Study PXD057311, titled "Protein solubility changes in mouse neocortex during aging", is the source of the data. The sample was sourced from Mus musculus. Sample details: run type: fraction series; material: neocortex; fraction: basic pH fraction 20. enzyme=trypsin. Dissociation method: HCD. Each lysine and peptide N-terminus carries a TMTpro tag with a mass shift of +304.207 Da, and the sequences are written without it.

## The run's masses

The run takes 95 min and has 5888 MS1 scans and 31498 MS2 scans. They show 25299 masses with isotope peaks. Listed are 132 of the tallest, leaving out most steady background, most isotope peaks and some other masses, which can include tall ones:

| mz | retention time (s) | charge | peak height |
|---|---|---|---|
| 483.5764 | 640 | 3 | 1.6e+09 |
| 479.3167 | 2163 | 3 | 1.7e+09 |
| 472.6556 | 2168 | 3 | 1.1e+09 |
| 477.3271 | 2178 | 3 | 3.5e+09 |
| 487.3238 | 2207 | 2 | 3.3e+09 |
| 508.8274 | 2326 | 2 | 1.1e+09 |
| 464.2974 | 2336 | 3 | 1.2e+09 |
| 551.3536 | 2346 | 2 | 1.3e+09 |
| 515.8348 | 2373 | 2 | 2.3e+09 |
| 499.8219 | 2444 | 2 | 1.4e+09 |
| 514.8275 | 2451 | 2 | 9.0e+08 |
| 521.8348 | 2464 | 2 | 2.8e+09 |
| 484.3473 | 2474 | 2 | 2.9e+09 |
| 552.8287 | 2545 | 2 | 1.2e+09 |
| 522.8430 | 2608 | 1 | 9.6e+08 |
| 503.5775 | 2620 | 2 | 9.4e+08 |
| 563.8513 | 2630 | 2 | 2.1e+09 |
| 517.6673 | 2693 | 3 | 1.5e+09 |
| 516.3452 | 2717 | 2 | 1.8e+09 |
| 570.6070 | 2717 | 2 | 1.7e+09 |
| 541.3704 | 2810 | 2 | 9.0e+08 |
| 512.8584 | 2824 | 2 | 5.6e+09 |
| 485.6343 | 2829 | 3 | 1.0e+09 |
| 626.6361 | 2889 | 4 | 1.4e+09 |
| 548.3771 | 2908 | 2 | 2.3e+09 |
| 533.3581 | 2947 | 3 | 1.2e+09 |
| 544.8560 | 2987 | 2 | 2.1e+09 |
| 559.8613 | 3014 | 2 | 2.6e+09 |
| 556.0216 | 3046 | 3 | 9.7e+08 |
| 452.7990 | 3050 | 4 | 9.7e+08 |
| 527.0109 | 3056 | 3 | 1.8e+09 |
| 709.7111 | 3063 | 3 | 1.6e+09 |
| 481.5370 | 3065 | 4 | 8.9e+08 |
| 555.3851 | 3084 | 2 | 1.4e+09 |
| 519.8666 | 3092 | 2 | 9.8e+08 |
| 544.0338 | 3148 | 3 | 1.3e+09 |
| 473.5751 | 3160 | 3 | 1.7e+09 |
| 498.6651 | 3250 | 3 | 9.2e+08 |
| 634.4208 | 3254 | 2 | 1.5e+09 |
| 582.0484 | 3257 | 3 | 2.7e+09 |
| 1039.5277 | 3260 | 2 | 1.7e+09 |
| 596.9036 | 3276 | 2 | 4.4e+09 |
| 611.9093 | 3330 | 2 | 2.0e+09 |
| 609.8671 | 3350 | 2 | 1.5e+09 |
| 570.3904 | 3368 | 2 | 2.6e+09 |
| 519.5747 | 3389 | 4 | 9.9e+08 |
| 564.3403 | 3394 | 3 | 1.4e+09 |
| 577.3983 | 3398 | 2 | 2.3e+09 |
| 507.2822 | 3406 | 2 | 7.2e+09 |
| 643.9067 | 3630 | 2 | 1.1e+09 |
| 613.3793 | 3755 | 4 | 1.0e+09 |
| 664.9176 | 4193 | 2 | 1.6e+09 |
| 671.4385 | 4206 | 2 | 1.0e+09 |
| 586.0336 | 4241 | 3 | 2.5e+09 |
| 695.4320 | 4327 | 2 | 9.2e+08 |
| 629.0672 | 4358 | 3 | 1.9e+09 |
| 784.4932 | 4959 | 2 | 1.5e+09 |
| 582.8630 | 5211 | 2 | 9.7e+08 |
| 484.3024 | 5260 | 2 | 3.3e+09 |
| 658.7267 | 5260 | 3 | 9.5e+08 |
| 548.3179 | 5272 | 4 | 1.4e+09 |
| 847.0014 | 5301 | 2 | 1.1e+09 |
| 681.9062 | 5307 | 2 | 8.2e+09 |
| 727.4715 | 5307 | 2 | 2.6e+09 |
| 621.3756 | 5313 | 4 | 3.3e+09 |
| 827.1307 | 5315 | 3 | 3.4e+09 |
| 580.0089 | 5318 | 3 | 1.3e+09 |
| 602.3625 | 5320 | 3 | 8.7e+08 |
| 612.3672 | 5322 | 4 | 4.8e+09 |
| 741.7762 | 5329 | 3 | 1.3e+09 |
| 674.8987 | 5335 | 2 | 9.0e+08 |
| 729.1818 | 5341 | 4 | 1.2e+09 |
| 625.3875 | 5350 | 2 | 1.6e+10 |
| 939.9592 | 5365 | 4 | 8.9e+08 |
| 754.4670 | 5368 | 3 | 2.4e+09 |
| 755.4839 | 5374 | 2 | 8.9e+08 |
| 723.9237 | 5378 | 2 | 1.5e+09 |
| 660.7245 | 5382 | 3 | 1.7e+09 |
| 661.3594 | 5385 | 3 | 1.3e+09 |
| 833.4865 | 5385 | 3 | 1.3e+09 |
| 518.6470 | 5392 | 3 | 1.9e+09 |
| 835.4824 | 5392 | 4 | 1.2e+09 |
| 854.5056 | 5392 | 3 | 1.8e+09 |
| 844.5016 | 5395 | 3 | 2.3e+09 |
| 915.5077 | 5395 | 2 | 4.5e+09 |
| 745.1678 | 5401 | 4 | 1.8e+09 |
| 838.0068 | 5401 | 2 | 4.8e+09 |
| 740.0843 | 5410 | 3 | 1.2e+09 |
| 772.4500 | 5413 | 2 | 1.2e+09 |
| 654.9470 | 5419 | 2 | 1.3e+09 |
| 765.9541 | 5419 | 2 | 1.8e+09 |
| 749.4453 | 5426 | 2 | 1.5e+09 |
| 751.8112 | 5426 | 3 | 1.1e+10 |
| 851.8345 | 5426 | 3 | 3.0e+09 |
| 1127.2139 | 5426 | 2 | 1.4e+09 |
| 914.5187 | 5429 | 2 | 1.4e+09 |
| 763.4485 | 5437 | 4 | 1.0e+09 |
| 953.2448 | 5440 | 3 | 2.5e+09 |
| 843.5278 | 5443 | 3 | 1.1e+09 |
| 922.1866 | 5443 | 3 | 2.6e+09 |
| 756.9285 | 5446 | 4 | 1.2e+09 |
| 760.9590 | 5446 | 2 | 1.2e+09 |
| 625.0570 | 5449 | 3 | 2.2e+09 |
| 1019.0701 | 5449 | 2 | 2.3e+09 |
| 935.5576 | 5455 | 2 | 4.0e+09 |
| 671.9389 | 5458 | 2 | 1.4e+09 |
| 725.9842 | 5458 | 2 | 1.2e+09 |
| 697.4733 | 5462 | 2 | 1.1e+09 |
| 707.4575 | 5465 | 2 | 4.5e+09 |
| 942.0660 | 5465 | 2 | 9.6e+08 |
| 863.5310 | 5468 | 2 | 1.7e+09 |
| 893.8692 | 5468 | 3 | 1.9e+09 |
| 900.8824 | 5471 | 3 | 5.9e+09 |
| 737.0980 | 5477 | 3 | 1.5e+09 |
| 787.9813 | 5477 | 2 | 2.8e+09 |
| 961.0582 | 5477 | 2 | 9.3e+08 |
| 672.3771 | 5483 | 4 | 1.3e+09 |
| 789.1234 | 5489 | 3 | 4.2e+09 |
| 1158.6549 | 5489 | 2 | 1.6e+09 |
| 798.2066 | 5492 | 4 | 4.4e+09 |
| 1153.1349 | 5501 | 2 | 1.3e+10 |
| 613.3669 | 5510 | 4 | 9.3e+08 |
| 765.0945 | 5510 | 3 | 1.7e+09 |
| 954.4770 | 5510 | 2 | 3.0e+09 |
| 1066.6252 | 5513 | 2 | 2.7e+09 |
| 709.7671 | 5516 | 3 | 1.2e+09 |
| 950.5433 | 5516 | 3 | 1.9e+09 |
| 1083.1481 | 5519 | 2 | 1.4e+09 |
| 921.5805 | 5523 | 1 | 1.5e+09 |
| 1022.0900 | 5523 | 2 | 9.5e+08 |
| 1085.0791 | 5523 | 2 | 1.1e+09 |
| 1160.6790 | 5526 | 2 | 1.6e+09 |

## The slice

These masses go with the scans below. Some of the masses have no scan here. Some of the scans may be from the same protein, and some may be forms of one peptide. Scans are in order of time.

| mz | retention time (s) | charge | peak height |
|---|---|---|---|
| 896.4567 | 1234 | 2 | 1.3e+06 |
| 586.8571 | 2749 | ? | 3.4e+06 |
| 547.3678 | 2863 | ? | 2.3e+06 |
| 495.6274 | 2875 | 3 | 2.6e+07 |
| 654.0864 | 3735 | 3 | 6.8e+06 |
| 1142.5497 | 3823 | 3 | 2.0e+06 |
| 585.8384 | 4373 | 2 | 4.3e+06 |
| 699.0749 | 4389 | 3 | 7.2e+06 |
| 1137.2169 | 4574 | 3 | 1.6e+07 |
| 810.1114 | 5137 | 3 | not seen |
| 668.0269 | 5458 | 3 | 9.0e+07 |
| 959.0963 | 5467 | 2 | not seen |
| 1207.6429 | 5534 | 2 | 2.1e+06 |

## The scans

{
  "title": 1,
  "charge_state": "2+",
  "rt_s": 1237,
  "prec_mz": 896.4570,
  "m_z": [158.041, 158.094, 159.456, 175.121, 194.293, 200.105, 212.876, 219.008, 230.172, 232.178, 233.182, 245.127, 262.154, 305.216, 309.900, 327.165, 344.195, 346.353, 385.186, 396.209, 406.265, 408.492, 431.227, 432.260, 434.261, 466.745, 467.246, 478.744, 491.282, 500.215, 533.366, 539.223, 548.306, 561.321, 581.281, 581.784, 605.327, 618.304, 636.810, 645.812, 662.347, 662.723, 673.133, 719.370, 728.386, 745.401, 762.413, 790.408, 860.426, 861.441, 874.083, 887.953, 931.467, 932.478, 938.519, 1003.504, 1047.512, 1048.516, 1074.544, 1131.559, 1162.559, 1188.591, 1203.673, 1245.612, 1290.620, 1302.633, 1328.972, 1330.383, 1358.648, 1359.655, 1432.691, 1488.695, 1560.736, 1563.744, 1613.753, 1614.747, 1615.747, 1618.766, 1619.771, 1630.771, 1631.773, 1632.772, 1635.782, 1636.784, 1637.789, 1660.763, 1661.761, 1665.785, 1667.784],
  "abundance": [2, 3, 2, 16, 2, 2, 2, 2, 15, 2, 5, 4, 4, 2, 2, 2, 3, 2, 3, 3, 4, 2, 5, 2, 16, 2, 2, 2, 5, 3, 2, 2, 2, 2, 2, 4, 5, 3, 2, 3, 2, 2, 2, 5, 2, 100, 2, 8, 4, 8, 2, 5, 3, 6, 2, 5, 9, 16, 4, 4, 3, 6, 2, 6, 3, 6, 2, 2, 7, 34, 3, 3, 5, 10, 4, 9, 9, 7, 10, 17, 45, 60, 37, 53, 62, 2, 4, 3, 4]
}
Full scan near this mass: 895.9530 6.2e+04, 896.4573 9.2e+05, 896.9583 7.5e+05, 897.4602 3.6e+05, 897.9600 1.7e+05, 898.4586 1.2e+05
What each peak is: 175.121 [y1 +R], 262.154 [y2 +S], 432.260 [y4 +AV], 745.401 [y9], 860.426 [y10 +D], 931.467 [y11 +A], 1358.648 [y18], 434.261 [b1 +E], 491.282 [b2 +G], 548.306 [b3 +G], 605.327 [b4 +G], 662.347 [b5 +G], 719.370 [b6 +G], 790.408 [b7 +A], 861.441 [b8 +A], 932.478 [b9 +A], 1047.512 [b10 +D], 158.094 [y1-NH3], 245.127 [y2-NH3], 344.195 [y3-NH3], 406.265 [a1], 762.413 [a7], 200.105 [internal GAA], 305.216 [whole tag]
Best match: EGGGGGAAADGGAGAAVSR (prob. 99%)
Source protein: Kinase suppressor of Ras 1 (Ksr1, Q61097)

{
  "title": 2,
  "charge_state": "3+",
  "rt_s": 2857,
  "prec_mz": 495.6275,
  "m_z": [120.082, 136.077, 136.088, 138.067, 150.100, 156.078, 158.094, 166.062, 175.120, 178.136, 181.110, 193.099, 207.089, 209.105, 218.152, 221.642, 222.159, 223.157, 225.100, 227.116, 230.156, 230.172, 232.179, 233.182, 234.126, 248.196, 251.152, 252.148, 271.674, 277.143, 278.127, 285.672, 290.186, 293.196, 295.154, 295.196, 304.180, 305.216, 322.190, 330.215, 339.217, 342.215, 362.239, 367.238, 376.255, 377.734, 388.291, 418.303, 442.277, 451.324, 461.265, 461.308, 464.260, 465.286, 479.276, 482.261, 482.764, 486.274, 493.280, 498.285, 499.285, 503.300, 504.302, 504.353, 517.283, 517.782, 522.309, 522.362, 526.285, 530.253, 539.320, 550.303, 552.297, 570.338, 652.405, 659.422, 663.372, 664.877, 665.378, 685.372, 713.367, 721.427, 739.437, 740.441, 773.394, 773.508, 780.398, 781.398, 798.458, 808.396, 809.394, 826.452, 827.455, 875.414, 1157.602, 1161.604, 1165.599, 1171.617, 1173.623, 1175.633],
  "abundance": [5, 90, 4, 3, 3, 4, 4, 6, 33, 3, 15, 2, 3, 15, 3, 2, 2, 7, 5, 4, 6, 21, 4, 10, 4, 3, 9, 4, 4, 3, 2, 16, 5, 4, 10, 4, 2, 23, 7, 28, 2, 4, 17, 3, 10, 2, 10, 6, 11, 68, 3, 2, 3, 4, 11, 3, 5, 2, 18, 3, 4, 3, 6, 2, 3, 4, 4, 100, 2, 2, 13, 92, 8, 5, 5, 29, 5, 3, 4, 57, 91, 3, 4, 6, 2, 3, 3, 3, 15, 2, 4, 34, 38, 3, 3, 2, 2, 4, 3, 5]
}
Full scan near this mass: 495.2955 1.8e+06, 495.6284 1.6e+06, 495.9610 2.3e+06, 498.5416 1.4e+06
What each peak is: 451.324 [y1 +K], 522.362 [y2 +A], 659.422 [y3 +H], 330.215 [y3++], 362.239 [b1 +G], 493.280 [b2 +M], 550.303 [b3 +G], 713.367 [b4 +Y], 826.452 [b5 +L], 482.261 [b6++ +H], 517.782 [b7++ +A], 504.353 [y2-H2O], 465.286 [a2], 522.309 [a3], 685.372 [a4], 798.458 [a5], 181.110 [internal HA-CO], 209.105 [internal HA], 223.157 [internal LH-CO], 251.152 [internal LH], 322.190 [internal LHA], 136.077 [imm Y], 305.216 [whole tag]
Best match: GMGYLHAK (prob. 99%)
Source protein: Kinase suppressor of Ras 1 (Ksr1, Q61097) (or a close relative)

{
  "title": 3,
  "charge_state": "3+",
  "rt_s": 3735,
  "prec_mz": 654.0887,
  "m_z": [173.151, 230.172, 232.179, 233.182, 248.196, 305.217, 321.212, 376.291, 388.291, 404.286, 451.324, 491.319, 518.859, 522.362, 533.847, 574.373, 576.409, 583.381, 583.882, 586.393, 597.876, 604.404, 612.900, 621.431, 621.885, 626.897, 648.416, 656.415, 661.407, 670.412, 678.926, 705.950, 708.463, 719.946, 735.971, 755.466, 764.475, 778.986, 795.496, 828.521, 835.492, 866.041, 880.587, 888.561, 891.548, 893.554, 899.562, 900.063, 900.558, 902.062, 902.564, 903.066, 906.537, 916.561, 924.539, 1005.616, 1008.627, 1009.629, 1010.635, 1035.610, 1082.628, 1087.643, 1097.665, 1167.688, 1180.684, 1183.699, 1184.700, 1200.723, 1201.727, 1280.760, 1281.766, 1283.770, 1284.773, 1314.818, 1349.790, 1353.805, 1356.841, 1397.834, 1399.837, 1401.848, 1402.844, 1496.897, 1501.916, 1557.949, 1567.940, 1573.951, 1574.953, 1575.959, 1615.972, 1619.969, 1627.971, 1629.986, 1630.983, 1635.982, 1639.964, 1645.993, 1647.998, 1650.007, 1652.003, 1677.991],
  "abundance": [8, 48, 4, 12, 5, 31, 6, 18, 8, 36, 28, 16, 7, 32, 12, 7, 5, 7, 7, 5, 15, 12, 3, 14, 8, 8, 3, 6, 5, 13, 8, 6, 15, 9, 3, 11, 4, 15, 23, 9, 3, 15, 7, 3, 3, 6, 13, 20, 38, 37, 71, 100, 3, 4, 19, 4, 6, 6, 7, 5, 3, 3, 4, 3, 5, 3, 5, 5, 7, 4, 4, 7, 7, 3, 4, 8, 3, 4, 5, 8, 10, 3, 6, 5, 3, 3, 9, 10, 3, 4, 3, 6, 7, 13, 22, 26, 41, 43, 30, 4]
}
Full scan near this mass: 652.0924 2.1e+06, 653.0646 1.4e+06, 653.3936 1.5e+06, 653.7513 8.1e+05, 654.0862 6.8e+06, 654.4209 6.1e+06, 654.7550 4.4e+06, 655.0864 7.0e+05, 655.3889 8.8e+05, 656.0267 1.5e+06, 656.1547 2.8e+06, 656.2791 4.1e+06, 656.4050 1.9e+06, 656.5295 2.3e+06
What each peak is: 451.324 [y1 +K], 522.362 [y2 +A], 621.431 [y3 +V], 708.463 [y4 +S], 795.496 [y5 +S], 924.539 [y6 +E], 1356.841 [y7 +K], 678.926 [y7++], 778.986 [y9++ +SI], 404.286 [b1 +V], 491.319 [b2 +S], 604.404 [b3 +I], 518.859 [b4++ +K], 583.381 [b5++ +E], 626.897 [b6++ +S], 670.412 [b7++ +S], 719.946 [b8++ +V], 755.466 [b9++ +A], 906.537 [y6-H2O], 586.393 [b3-H2O], 574.373 [b5-H2O++], 661.407 [b7-H2O++], 376.291 [a1], 576.409 [a3], 648.416 [parent-NH3+++], 305.217 [whole tag], 583.882 [b5++ isotope]
Best match: VSIKESSVAK (prob. 99%)
Source protein: MOB-like protein phocein (Mob4, Q6PEB6)

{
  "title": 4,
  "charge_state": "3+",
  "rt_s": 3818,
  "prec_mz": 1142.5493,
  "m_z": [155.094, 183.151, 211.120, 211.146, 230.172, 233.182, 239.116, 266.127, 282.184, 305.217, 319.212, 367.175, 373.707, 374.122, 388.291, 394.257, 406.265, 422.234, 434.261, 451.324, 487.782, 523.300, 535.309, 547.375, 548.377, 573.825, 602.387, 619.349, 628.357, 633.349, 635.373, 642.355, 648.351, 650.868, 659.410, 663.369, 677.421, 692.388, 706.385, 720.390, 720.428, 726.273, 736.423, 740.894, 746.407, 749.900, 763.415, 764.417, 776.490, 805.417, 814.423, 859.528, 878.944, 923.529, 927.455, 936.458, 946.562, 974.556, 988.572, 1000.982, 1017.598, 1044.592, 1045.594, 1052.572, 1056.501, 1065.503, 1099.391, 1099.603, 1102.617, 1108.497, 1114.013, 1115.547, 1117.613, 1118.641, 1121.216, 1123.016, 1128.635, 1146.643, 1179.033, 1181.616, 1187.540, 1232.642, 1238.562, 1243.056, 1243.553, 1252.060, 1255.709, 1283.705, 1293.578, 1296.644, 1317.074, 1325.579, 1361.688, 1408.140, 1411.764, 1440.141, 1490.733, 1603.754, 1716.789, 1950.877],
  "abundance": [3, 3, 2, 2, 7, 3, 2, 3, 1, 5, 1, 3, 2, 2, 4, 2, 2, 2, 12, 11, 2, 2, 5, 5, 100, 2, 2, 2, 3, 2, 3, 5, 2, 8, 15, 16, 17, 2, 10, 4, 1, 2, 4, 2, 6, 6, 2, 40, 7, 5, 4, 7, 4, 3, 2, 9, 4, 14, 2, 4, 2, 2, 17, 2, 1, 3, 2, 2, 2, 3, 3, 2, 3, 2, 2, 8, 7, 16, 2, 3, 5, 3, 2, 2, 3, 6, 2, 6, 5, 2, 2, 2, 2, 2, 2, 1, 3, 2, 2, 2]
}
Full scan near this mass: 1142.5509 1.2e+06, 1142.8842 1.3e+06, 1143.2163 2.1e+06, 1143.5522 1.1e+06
What each peak is: 451.324 [y1 +K], 548.377 [y2 +P], 677.421 [y3 +E], 776.490 [y4 +V], 923.529 [y5 +M[Oxidation]], 1052.572 [y6 +E], 1181.616 [y7 +E], 1296.644 [y8 +D], 434.261 [b1 +E], 535.309 [b2 +T], 663.369 [b3 +Q], 764.417 [b4 +T], 974.556 [b6 +PL], 1045.594 [b7 +A], 1146.643 [b8 +T], 1283.705 [b9 +H], 642.355 [b9++], 1411.764 [b10 +Q], 706.385 [b10++], 749.900 [b11++ +S], 814.423 [b12++ +E], 878.944 [b13++ +E], 936.458 [b14++ +D], 1000.982 [b15++ +E], 1065.503 [b16++ +E], 1123.016 [b17++ +D], 1187.540 [b18++ +E], 1252.060 [b19++ +E], 1325.579 [b20++ +M[Oxidation]], 659.410 [y3-H2O], 859.528 [y5-CH4SO], 988.572 [y6-CH4SO], 1117.613 [y7-CH4SO], 1232.642 [y8-CH4SO], 1361.688 [y9-CH4SO], 1490.733 [y10-CH4SO], 1950.877 [y14-CH4SO], 746.407 [b4-H2O], 1128.635 [b8-H2O], 633.349 [b9-H2O++], 740.894 [b11-H2O++], 805.417 [b12-H2O++], 927.455 [b14-H2O++], 1056.501 [b16-H2O++], 1114.013 [b17-H2O++], 1179.033 [b18-NH3++], 1243.056 [b19-H2O++], 1243.553 [b19-NH3++], 1317.074 [b20-NH3++], 406.265 [a1], 635.373 [a3], 736.423 [a4], 946.562 [a6], 1017.598 [a7], 1118.641 [a8], 1255.709 [a9], 1121.216 [parent-CH4SO+++], 183.151 [internal PL-CO], 211.120 [internal TH-CO], 211.146 [internal PL], 239.116 [internal TH], 266.127 [internal HQ], 282.184 [internal PLA], 367.175 [internal THQ], 374.122 [internal EED], 648.351 [internal PLATHQ], 305.217 [whole tag]
Best match: ETQTPLATHQSEEDEEDEEM[Oxidation]VEPK (prob. 99%)
Source protein: Cytoplasmic dynein 1 intermediate chain 1 (Dync1i1, O88485)

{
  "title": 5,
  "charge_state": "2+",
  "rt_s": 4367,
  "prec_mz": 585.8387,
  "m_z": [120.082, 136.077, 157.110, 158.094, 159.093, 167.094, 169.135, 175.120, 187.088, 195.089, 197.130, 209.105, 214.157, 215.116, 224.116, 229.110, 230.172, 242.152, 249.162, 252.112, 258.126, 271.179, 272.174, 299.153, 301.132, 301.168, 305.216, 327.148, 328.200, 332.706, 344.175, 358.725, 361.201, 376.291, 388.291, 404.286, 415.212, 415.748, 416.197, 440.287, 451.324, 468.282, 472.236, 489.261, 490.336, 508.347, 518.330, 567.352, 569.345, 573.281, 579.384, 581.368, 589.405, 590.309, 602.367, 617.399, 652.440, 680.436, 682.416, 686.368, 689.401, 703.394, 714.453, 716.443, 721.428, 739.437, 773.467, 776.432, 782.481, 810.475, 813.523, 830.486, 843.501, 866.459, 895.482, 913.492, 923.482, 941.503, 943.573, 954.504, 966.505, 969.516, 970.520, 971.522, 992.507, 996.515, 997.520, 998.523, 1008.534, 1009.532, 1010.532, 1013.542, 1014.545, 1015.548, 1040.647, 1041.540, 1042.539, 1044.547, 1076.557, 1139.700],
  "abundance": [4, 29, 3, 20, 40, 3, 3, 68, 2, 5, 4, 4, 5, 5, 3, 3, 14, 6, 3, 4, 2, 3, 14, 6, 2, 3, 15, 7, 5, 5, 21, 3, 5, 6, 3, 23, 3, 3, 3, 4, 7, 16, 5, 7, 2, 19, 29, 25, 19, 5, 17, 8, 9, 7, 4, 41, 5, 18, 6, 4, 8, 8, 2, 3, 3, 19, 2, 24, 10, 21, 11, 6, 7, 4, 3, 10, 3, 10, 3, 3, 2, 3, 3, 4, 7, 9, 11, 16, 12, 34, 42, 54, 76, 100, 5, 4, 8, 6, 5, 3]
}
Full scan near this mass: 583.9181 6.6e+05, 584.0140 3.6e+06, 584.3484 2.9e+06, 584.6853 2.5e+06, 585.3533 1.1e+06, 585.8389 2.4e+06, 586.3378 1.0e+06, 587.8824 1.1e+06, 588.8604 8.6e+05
What each peak is: 175.120 [y1 +R], 361.201 [y2 +W], 489.261 [y4 +GA], 590.309 [y5 +T], 703.394 [y6 +L], 468.282 [b1 +Y], 581.368 [b2 +L], 682.416 [b3 +T], 739.437 [b4 +G], 810.475 [b5 +A], 157.110 [y1-H2O], 158.094 [y1-NH3], 344.175 [y2-NH3], 415.212 [y3-NH3], 472.236 [y4-NH3], 573.281 [y5-NH3], 686.368 [y6-NH3], 721.428 [b4-H2O], 440.287 [a1], 782.481 [a5], 416.197 [internal TGAW], 136.077 [imm Y], 159.093 [imm W], 305.216 [whole tag]
Best match: YLTGAWR (prob. 99%)
Source protein: Dolichyl-phosphate beta-glucosyltransferase (Alg5, Q9DB25)

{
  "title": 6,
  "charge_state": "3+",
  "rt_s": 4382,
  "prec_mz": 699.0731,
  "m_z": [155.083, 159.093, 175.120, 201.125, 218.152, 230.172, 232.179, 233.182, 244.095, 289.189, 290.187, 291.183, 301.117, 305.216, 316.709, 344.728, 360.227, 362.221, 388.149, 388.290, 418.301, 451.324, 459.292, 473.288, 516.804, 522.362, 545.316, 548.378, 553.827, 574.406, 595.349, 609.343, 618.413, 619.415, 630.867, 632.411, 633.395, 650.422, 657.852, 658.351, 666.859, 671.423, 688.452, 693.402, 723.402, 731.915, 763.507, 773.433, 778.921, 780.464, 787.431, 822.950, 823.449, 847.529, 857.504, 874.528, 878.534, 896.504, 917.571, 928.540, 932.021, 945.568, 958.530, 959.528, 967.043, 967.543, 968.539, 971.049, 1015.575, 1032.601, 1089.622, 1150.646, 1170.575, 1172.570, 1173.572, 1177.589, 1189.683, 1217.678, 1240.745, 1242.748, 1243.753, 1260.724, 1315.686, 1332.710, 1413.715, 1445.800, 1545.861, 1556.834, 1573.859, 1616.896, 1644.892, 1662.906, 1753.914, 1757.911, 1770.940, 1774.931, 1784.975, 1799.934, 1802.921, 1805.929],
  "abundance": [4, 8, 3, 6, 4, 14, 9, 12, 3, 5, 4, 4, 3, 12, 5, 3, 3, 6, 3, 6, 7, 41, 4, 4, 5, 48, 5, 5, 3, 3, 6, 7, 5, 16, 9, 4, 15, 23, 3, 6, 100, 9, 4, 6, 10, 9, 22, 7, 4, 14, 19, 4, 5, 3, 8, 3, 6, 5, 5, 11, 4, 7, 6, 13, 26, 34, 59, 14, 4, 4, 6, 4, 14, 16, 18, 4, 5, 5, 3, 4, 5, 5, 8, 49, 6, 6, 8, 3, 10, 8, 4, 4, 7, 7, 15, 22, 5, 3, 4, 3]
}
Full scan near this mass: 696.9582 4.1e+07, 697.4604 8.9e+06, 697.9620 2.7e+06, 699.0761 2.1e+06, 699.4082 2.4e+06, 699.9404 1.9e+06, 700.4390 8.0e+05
What each peak is: 451.324 [y1 +K], 522.362 [y2 +A], 650.422 [y3 +Q], 763.507 [y4 +L], 878.534 [y5 +D], 1150.646 [y8 +SGQ], 418.301 [b1 +L], 574.406 [b2 +R], 688.452 [b3 +N], 344.728 [b3++], 874.528 [b4 +W], 945.568 [b5 +A], 473.288 [b5++], 1032.601 [b6 +S], 516.804 [b6++], 1089.622 [b7 +G], 545.316 [b7++], 1217.678 [b8 +Q], 609.343 [b8++], 1332.710 [b9 +D], 666.859 [b9++], 1445.800 [b10 +L], 723.402 [b10++], 1573.859 [b11 +Q], 787.431 [b11++], 1644.892 [b12 +A], 822.950 [b12++], 632.411 [y3-H2O], 633.395 [y3-NH3], 671.423 [b3-NH3], 857.504 [b4-NH3], 928.540 [b5-NH3], 1015.575 [b6-NH3], 1315.686 [b9-NH3], 657.852 [b9-H2O++], 658.351 [b9-NH3++], 1556.834 [b11-NH3], 778.921 [b11-NH3++], 917.571 [a5], 1189.683 [a8], 1545.861 [a11], 1616.896 [a12], 693.402 [parent-NH3+++], 244.095 [internal QD], 301.117 [internal GQD], 388.149 [internal SGQD], 159.093 [imm W], 305.216 [whole tag], 823.449 [b12++ isotope]
Best match: LRNWASGQDLQAK (prob. 99%)
Source protein: NADH dehydrogenase [ubiquinone] 1 alpha subcomplex subunit 7 (Ndufa7, Q9Z1P6)

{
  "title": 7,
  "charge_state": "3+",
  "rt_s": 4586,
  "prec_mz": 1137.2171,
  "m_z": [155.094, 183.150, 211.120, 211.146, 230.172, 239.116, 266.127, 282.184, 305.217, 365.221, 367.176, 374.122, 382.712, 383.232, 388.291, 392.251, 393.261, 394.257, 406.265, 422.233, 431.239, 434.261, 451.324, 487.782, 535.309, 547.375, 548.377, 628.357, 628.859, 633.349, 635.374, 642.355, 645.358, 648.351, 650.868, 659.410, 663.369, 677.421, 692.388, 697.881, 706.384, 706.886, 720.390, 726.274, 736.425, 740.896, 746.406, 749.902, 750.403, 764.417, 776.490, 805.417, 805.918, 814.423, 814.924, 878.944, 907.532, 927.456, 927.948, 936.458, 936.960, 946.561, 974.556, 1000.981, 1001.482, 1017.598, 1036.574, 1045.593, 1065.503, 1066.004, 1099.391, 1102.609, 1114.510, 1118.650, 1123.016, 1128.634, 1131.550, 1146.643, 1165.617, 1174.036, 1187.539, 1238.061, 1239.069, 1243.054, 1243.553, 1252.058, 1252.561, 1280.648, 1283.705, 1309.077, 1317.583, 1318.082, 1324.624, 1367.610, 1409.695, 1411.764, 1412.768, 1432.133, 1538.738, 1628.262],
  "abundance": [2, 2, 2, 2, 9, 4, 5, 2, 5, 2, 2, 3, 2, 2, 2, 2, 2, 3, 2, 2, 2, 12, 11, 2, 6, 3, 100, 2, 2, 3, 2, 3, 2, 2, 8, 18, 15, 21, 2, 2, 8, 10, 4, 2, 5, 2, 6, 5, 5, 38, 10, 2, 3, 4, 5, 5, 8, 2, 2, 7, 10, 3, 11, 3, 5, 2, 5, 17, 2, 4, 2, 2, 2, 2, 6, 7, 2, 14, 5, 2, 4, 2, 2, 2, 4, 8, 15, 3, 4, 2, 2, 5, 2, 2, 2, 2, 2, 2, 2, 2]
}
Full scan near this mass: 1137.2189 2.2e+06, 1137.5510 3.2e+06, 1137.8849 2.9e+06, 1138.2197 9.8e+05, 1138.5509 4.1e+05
Against scan 4, this peptide measures about 16.00 Da lighter. Shared peaks include scan 4's b16++, b17++, b18++, b19++, y1, y2, y3 and y4. Shifted by that mass, divided by the ion's charge: scan 4's b20++ to 1317.583, y5 to 907.532, y6 to 1036.574, y7 to 1165.617, y8 to 1280.648.
What each peak is: 451.324 [y1 +K], 548.377 [y2 +P], 677.421 [y3 +E], 776.490 [y4 +V], 907.532 [y5 +M], 1036.574 [y6 +E], 1165.617 [y7 +E], 1280.648 [y8 +D], 1409.695 [y9 +E], 1538.738 [y10 +E], 434.261 [b1 +E], 535.309 [b2 +T], 663.369 [b3 +Q], 764.417 [b4 +T], 974.556 [b6 +PL], 1045.593 [b7 +A], 1146.643 [b8 +T], 1283.705 [b9 +H], 642.355 [b9++], 1411.764 [b10 +Q], 706.384 [b10++], 749.902 [b11++ +S], 814.423 [b12++ +E], 878.944 [b13++ +E], 936.458 [b14++ +D], 1000.981 [b15++ +E], 1065.503 [b16++ +E], 1123.016 [b17++ +D], 1187.539 [b18++ +E], 1252.058 [b19++ +E], 1317.583 [b20++ +M], 659.410 [y3-H2O], 645.358 [b3-H2O], 746.406 [b4-H2O], 1128.634 [b8-H2O], 633.349 [b9-H2O++], 740.896 [b11-H2O++], 805.417 [b12-H2O++], 927.456 [b14-H2O++], 927.948 [b14-NH3++], 1114.510 [b17-NH3++], 1243.054 [b19-H2O++], 1243.553 [b19-NH3++], 1309.077 [b20-NH3++], 406.265 [a1], 635.374 [a3], 736.425 [a4], 946.561 [a6], 1017.598 [a7], 1118.650 [a8], 1131.550 [parent-NH3+++], 183.150 [internal PL-CO], 211.120 [internal TH-CO], 211.146 [internal PL], 239.116 [internal TH], 266.127 [internal HQ], 282.184 [internal PLA], 367.176 [internal THQ], 374.122 [internal EED], 383.232 [internal TPLA], 648.351 [internal PLATHQ], 305.217 [whole tag], 706.886 [b10++ isotope], 750.403 [b11++ isotope], 805.918 [b12-H2O++ isotope], 814.924 [b12++ isotope], 936.960 [b14++ isotope], 1001.482 [b15++ isotope], 1066.004 [b16++ isotope], 1252.561 [b19++ isotope], 1318.082 [b20++ isotope], 1412.768 [b10 isotope]
Best match: ETQTPLATHQSEEDEEDEEMVEPK (prob. 99%)
Source protein: Cytoplasmic dynein 1 intermediate chain 1 (Dync1i1, O88485)

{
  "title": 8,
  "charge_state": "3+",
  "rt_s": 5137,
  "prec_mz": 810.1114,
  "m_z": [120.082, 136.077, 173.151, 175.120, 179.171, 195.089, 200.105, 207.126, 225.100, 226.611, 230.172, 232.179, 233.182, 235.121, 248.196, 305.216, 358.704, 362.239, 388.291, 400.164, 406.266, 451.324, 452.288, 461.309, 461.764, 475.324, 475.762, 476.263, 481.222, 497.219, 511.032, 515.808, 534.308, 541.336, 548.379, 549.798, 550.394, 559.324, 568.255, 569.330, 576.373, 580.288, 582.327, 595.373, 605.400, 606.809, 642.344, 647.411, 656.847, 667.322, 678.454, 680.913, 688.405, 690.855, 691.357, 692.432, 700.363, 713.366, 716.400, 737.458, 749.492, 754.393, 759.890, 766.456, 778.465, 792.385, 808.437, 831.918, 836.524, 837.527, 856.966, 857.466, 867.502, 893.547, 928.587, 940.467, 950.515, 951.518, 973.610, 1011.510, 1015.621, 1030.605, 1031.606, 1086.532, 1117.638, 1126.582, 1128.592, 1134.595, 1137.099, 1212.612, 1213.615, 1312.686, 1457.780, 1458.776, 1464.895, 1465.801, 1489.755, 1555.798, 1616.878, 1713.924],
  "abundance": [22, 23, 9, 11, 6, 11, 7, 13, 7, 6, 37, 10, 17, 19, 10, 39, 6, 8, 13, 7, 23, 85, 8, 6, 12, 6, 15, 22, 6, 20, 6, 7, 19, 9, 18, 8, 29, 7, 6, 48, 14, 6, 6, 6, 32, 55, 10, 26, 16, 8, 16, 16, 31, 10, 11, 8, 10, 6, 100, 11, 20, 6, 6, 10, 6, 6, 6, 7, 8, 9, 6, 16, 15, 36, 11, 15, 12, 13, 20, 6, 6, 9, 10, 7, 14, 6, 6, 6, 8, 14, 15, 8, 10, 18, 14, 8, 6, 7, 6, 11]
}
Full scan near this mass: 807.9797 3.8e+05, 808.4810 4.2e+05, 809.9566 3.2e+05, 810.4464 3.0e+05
What each peak is: 451.324 [y1 +K], 550.394 [y2 +V], 678.454 [y3 +Q], 749.492 [y4 +A], 836.524 [y5 +S], 893.547 [y6 +G], 1030.605 [y7 +H], 515.808 [y7++], 1117.638 [y8 +S], 559.324 [y8++], 808.437 [y12++], 856.966 [y13++ +P], 406.266 [b1 +T], 569.330 [b2 +Y], 716.400 [b3 +F], 950.515 [b5 +PH], 475.762 [b5++], 1212.612 [b7 +FD], 606.809 [b7++], 690.855 [b9-H2O++], 541.336 [a2], 688.405 [a3], 195.089 [internal HG], 200.105 [internal AQ], 207.126 [internal PH-CO], 225.100 [internal SH], 235.121 [internal PH], 400.164 [internal HFD], 497.219 [internal PHFD], 120.082 [imm F], 136.077 [imm Y], 305.216 [whole tag], 691.357 [b9-H2O++ isotope], 837.527 [y5 isotope], 951.518 [b5 isotope], 1031.606 [y7 isotope], 1213.615 [b7 isotope]
Best match: TYFPHFDVSHGSAQVK (prob. 99%)
Source protein: Hemoglobin subunit alpha (Hba, P01942) (or a close relative)
Probable second peptide in the scan: ASLAPLASPGK/2 at m/z 810.51, with 576.373 [b3], 605.400 [y3], 647.411 [b4], 692.432 [y4], 928.587 [b7], 973.610 [y7], 1015.621 [b8]

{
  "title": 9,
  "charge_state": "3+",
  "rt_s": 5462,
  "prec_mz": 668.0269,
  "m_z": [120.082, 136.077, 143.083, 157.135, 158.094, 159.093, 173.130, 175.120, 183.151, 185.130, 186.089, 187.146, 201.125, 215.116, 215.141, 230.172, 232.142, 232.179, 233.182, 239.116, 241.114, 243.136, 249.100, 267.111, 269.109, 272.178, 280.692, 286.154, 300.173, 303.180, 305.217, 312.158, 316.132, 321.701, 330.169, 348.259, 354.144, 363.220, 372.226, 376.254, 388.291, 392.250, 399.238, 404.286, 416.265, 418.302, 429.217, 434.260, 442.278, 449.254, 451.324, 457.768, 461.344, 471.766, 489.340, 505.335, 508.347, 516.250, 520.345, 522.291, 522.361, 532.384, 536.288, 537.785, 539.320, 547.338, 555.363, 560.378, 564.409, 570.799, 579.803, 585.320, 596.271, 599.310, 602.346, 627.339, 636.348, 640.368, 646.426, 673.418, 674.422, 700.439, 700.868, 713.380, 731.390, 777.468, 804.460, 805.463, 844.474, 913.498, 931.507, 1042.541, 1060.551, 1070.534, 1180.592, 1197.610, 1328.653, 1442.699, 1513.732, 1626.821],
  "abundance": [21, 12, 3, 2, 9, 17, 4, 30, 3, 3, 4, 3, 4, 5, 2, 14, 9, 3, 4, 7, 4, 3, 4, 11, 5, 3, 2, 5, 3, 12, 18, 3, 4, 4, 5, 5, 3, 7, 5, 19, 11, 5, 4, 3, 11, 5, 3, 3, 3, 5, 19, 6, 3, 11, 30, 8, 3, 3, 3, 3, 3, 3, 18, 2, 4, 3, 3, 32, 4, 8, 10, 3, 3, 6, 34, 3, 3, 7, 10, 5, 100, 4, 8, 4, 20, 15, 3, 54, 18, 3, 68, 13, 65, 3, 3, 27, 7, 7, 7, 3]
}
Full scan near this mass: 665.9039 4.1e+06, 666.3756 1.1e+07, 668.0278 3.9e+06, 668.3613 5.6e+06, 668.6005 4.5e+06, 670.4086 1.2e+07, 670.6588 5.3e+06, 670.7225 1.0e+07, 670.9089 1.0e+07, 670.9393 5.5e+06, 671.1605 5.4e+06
What each peak is: 175.120 [y1 +R], 232.142 [y2 +G], 303.180 [y3 +A], 416.265 [y4 +L], 602.346 [y5 +W], 731.390 [y6 +E], 844.474 [y7 +L], 931.507 [y8 +S], 1060.551 [y9 +E], 1197.610 [y10 +H], 599.310 [y10++], 1328.653 [y11 +M], 1442.699 [y12 +N], 1513.732 [y13 +A], 1626.821 [y14 +L], 376.254 [b1 +A], 489.340 [b2 +L], 560.378 [b3 +A], 674.422 [b4 +N], 805.463 [b5 +M], 471.766 [b6++ +H], 536.288 [b7++ +E], 579.803 [b8++ +S], 636.348 [b9++ +L], 700.868 [b10++ +E], 158.094 [y1-NH3], 215.116 [y2-NH3], 286.154 [y3-NH3], 399.238 [y4-NH3], 585.320 [y5-NH3], 713.380 [y6-H2O], 913.498 [y8-H2O], 1042.541 [y9-H2O], 1180.592 [y10-NH3], 570.799 [b8-H2O++], 627.339 [b9-H2O++], 348.259 [a1], 461.344 [a2], 532.384 [a3], 646.426 [a4], 777.468 [a5], 157.135 [internal LA-CO], 173.130 [internal SL-CO], 185.130 [internal LA], 186.089 [internal AN], 201.125 [internal SL], 215.141 [internal LE-CO], 239.116 [internal HE-CO], 241.114 [internal MH-CO], 243.136 [internal LE], 249.100 [internal HE-H2O], 267.111 [internal HE], 269.109 [internal MH], 272.178 [internal WL-CO], 300.173 [internal WL], 312.158 [internal ESL-H2O], 316.132 [internal EW], 330.169 [internal ESL], 354.144 [internal HES], 429.217 [internal LEW], 516.250 [internal SLEW], 159.093 [imm W], 305.217 [whole tag]
Best match: ALANMHESLEWLAGR (prob. 99%)
Source protein: Exocyst complex component 4 (Exoc4, O35382)

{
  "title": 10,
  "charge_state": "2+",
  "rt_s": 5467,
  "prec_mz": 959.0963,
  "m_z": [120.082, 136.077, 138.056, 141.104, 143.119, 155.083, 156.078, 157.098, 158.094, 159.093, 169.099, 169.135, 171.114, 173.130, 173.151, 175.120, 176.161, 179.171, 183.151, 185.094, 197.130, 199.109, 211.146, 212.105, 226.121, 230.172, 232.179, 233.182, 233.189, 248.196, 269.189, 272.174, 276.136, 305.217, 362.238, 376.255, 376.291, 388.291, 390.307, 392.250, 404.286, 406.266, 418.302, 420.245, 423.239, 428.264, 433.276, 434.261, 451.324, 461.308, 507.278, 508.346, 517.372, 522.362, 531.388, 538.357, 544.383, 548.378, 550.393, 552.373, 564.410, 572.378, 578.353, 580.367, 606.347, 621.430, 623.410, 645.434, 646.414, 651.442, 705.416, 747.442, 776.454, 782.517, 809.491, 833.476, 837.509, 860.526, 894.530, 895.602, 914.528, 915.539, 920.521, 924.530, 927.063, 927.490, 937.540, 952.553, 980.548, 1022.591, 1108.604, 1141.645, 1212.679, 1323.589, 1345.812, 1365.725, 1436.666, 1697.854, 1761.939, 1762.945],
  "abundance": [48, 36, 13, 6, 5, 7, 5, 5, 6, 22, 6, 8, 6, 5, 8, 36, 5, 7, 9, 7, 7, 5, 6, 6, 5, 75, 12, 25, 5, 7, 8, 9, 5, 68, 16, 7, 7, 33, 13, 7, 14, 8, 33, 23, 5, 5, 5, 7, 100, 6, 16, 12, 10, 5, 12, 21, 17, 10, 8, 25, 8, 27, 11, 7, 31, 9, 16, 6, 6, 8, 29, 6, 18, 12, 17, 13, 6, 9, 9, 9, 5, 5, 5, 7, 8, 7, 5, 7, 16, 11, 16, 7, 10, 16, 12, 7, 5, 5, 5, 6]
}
What each peak is: 451.324 [y1 +K], 550.393 [y2 +V], 621.430 [y3 +A], 837.509 [y5 +SE], 1022.591 [y7 +GQ], 1345.812 [y10 +PLL], 362.238 [b1 +G], 572.378 [b3 +PL], 782.517 [b5 +PL], 895.602 [b6 +L], 544.383 [a3], 305.217 [whole tag]
Best match: GPLPLLGQSEAVK (prob. 99%)
Source protein: D-glutamate cyclase, mitochondrial (Dglucy, Q8BH86)

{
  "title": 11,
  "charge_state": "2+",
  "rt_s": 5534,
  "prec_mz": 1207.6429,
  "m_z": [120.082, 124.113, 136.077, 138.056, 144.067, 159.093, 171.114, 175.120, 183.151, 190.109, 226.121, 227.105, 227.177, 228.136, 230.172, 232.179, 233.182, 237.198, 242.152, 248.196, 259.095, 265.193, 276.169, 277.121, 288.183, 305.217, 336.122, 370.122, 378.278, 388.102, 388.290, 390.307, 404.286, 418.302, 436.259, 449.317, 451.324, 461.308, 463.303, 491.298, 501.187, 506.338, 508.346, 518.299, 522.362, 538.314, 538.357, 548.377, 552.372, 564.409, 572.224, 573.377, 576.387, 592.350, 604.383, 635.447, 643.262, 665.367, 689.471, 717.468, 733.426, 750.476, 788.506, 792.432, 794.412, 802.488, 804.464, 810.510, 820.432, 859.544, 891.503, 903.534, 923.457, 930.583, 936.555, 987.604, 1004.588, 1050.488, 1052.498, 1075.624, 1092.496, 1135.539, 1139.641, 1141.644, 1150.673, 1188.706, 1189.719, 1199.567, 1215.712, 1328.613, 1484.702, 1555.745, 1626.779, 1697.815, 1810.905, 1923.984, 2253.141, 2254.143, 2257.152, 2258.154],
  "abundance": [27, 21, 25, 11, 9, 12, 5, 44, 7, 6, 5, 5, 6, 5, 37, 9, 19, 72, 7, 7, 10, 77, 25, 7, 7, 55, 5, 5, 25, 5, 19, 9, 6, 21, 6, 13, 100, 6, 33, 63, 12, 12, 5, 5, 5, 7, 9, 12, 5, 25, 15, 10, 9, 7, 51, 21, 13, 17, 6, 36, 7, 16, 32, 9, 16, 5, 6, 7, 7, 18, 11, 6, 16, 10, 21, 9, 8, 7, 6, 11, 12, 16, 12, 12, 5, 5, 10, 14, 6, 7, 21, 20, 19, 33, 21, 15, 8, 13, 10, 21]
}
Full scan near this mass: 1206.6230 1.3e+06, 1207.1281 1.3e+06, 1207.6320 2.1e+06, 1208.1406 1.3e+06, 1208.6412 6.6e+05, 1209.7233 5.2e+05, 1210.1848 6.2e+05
What each peak is: 175.120 [y1 +R], 276.169 [y2 +T], 518.299 [y4 +LE], 665.367 [y5 +F], 794.412 [y6 +E], 923.457 [y7 +E], 1052.498 [y8 +E], 1199.567 [y9 +F], 1328.613 [y10 +E], 1484.702 [y12 +GV], 1555.745 [y13 +A], 1626.779 [y14 +A], 1697.815 [y15 +A], 1810.905 [y16 +L], 1923.984 [y17 +L], 491.298 [b1 +W], 604.383 [b2 +L], 717.468 [b3 +L], 788.506 [b4 +A], 859.544 [b5 +A], 930.583 [b6 +A], 987.604 [b7 +G], 1215.712 [b9 +VE], 463.303 [a1], 576.387 [a2], 689.471 [a3], 228.136 [internal AGV], 120.082 [imm F], 159.093 [imm W], 305.217 [whole tag]
Best match: WLLAAAGVEFEEEFLETR (prob. 99%)
Source protein: Glutathione S-transferase A4 (Gsta4, P24472)

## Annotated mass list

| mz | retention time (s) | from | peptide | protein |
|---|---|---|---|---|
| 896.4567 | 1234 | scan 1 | EGGGGGAAADGGAGAAVSR | Ksr1 |
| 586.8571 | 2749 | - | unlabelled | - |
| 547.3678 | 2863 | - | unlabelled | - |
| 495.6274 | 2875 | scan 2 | GMGYLHAK | Ksr1 (or a close relative) |
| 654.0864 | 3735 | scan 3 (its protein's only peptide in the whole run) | VSIKESSVAK | Mob4 (rests on one peptide) |
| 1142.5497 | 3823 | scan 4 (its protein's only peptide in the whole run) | ETQTPLATHQSEEDEEDEEM[Oxidation]VEPK | Dync1i1 (rests on one peptide) |
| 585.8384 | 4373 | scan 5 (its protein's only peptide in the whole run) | YLTGAWR | Alg5 (rests on one peptide) |
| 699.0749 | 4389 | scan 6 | LRNWASGQDLQAK | Ndufa7 |
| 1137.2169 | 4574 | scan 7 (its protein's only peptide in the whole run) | ETQTPLATHQSEEDEEDEEMVEPK | Dync1i1 (rests on one peptide) |
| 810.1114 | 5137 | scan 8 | TYFPHFDVSHGSAQVK | Hba (or a close relative) |
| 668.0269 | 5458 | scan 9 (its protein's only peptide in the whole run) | ALANMHESLEWLAGR | Exoc4 (rests on one peptide) |
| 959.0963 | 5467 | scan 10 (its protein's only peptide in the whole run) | GPLPLLGQSEAVK | Dglucy (rests on one peptide) |
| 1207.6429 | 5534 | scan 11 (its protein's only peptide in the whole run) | WLLAAAGVEFEEEFLETR | Gsta4 (rests on one peptide) |

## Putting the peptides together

- Scans 1 and 2: 2 peptides of Kinase suppressor of Ras 1 (Ksr1, Q61097). These scans cover residues 16-34 and 670-677 of its 873 residues. 1 of the peptides could also come from a close relative.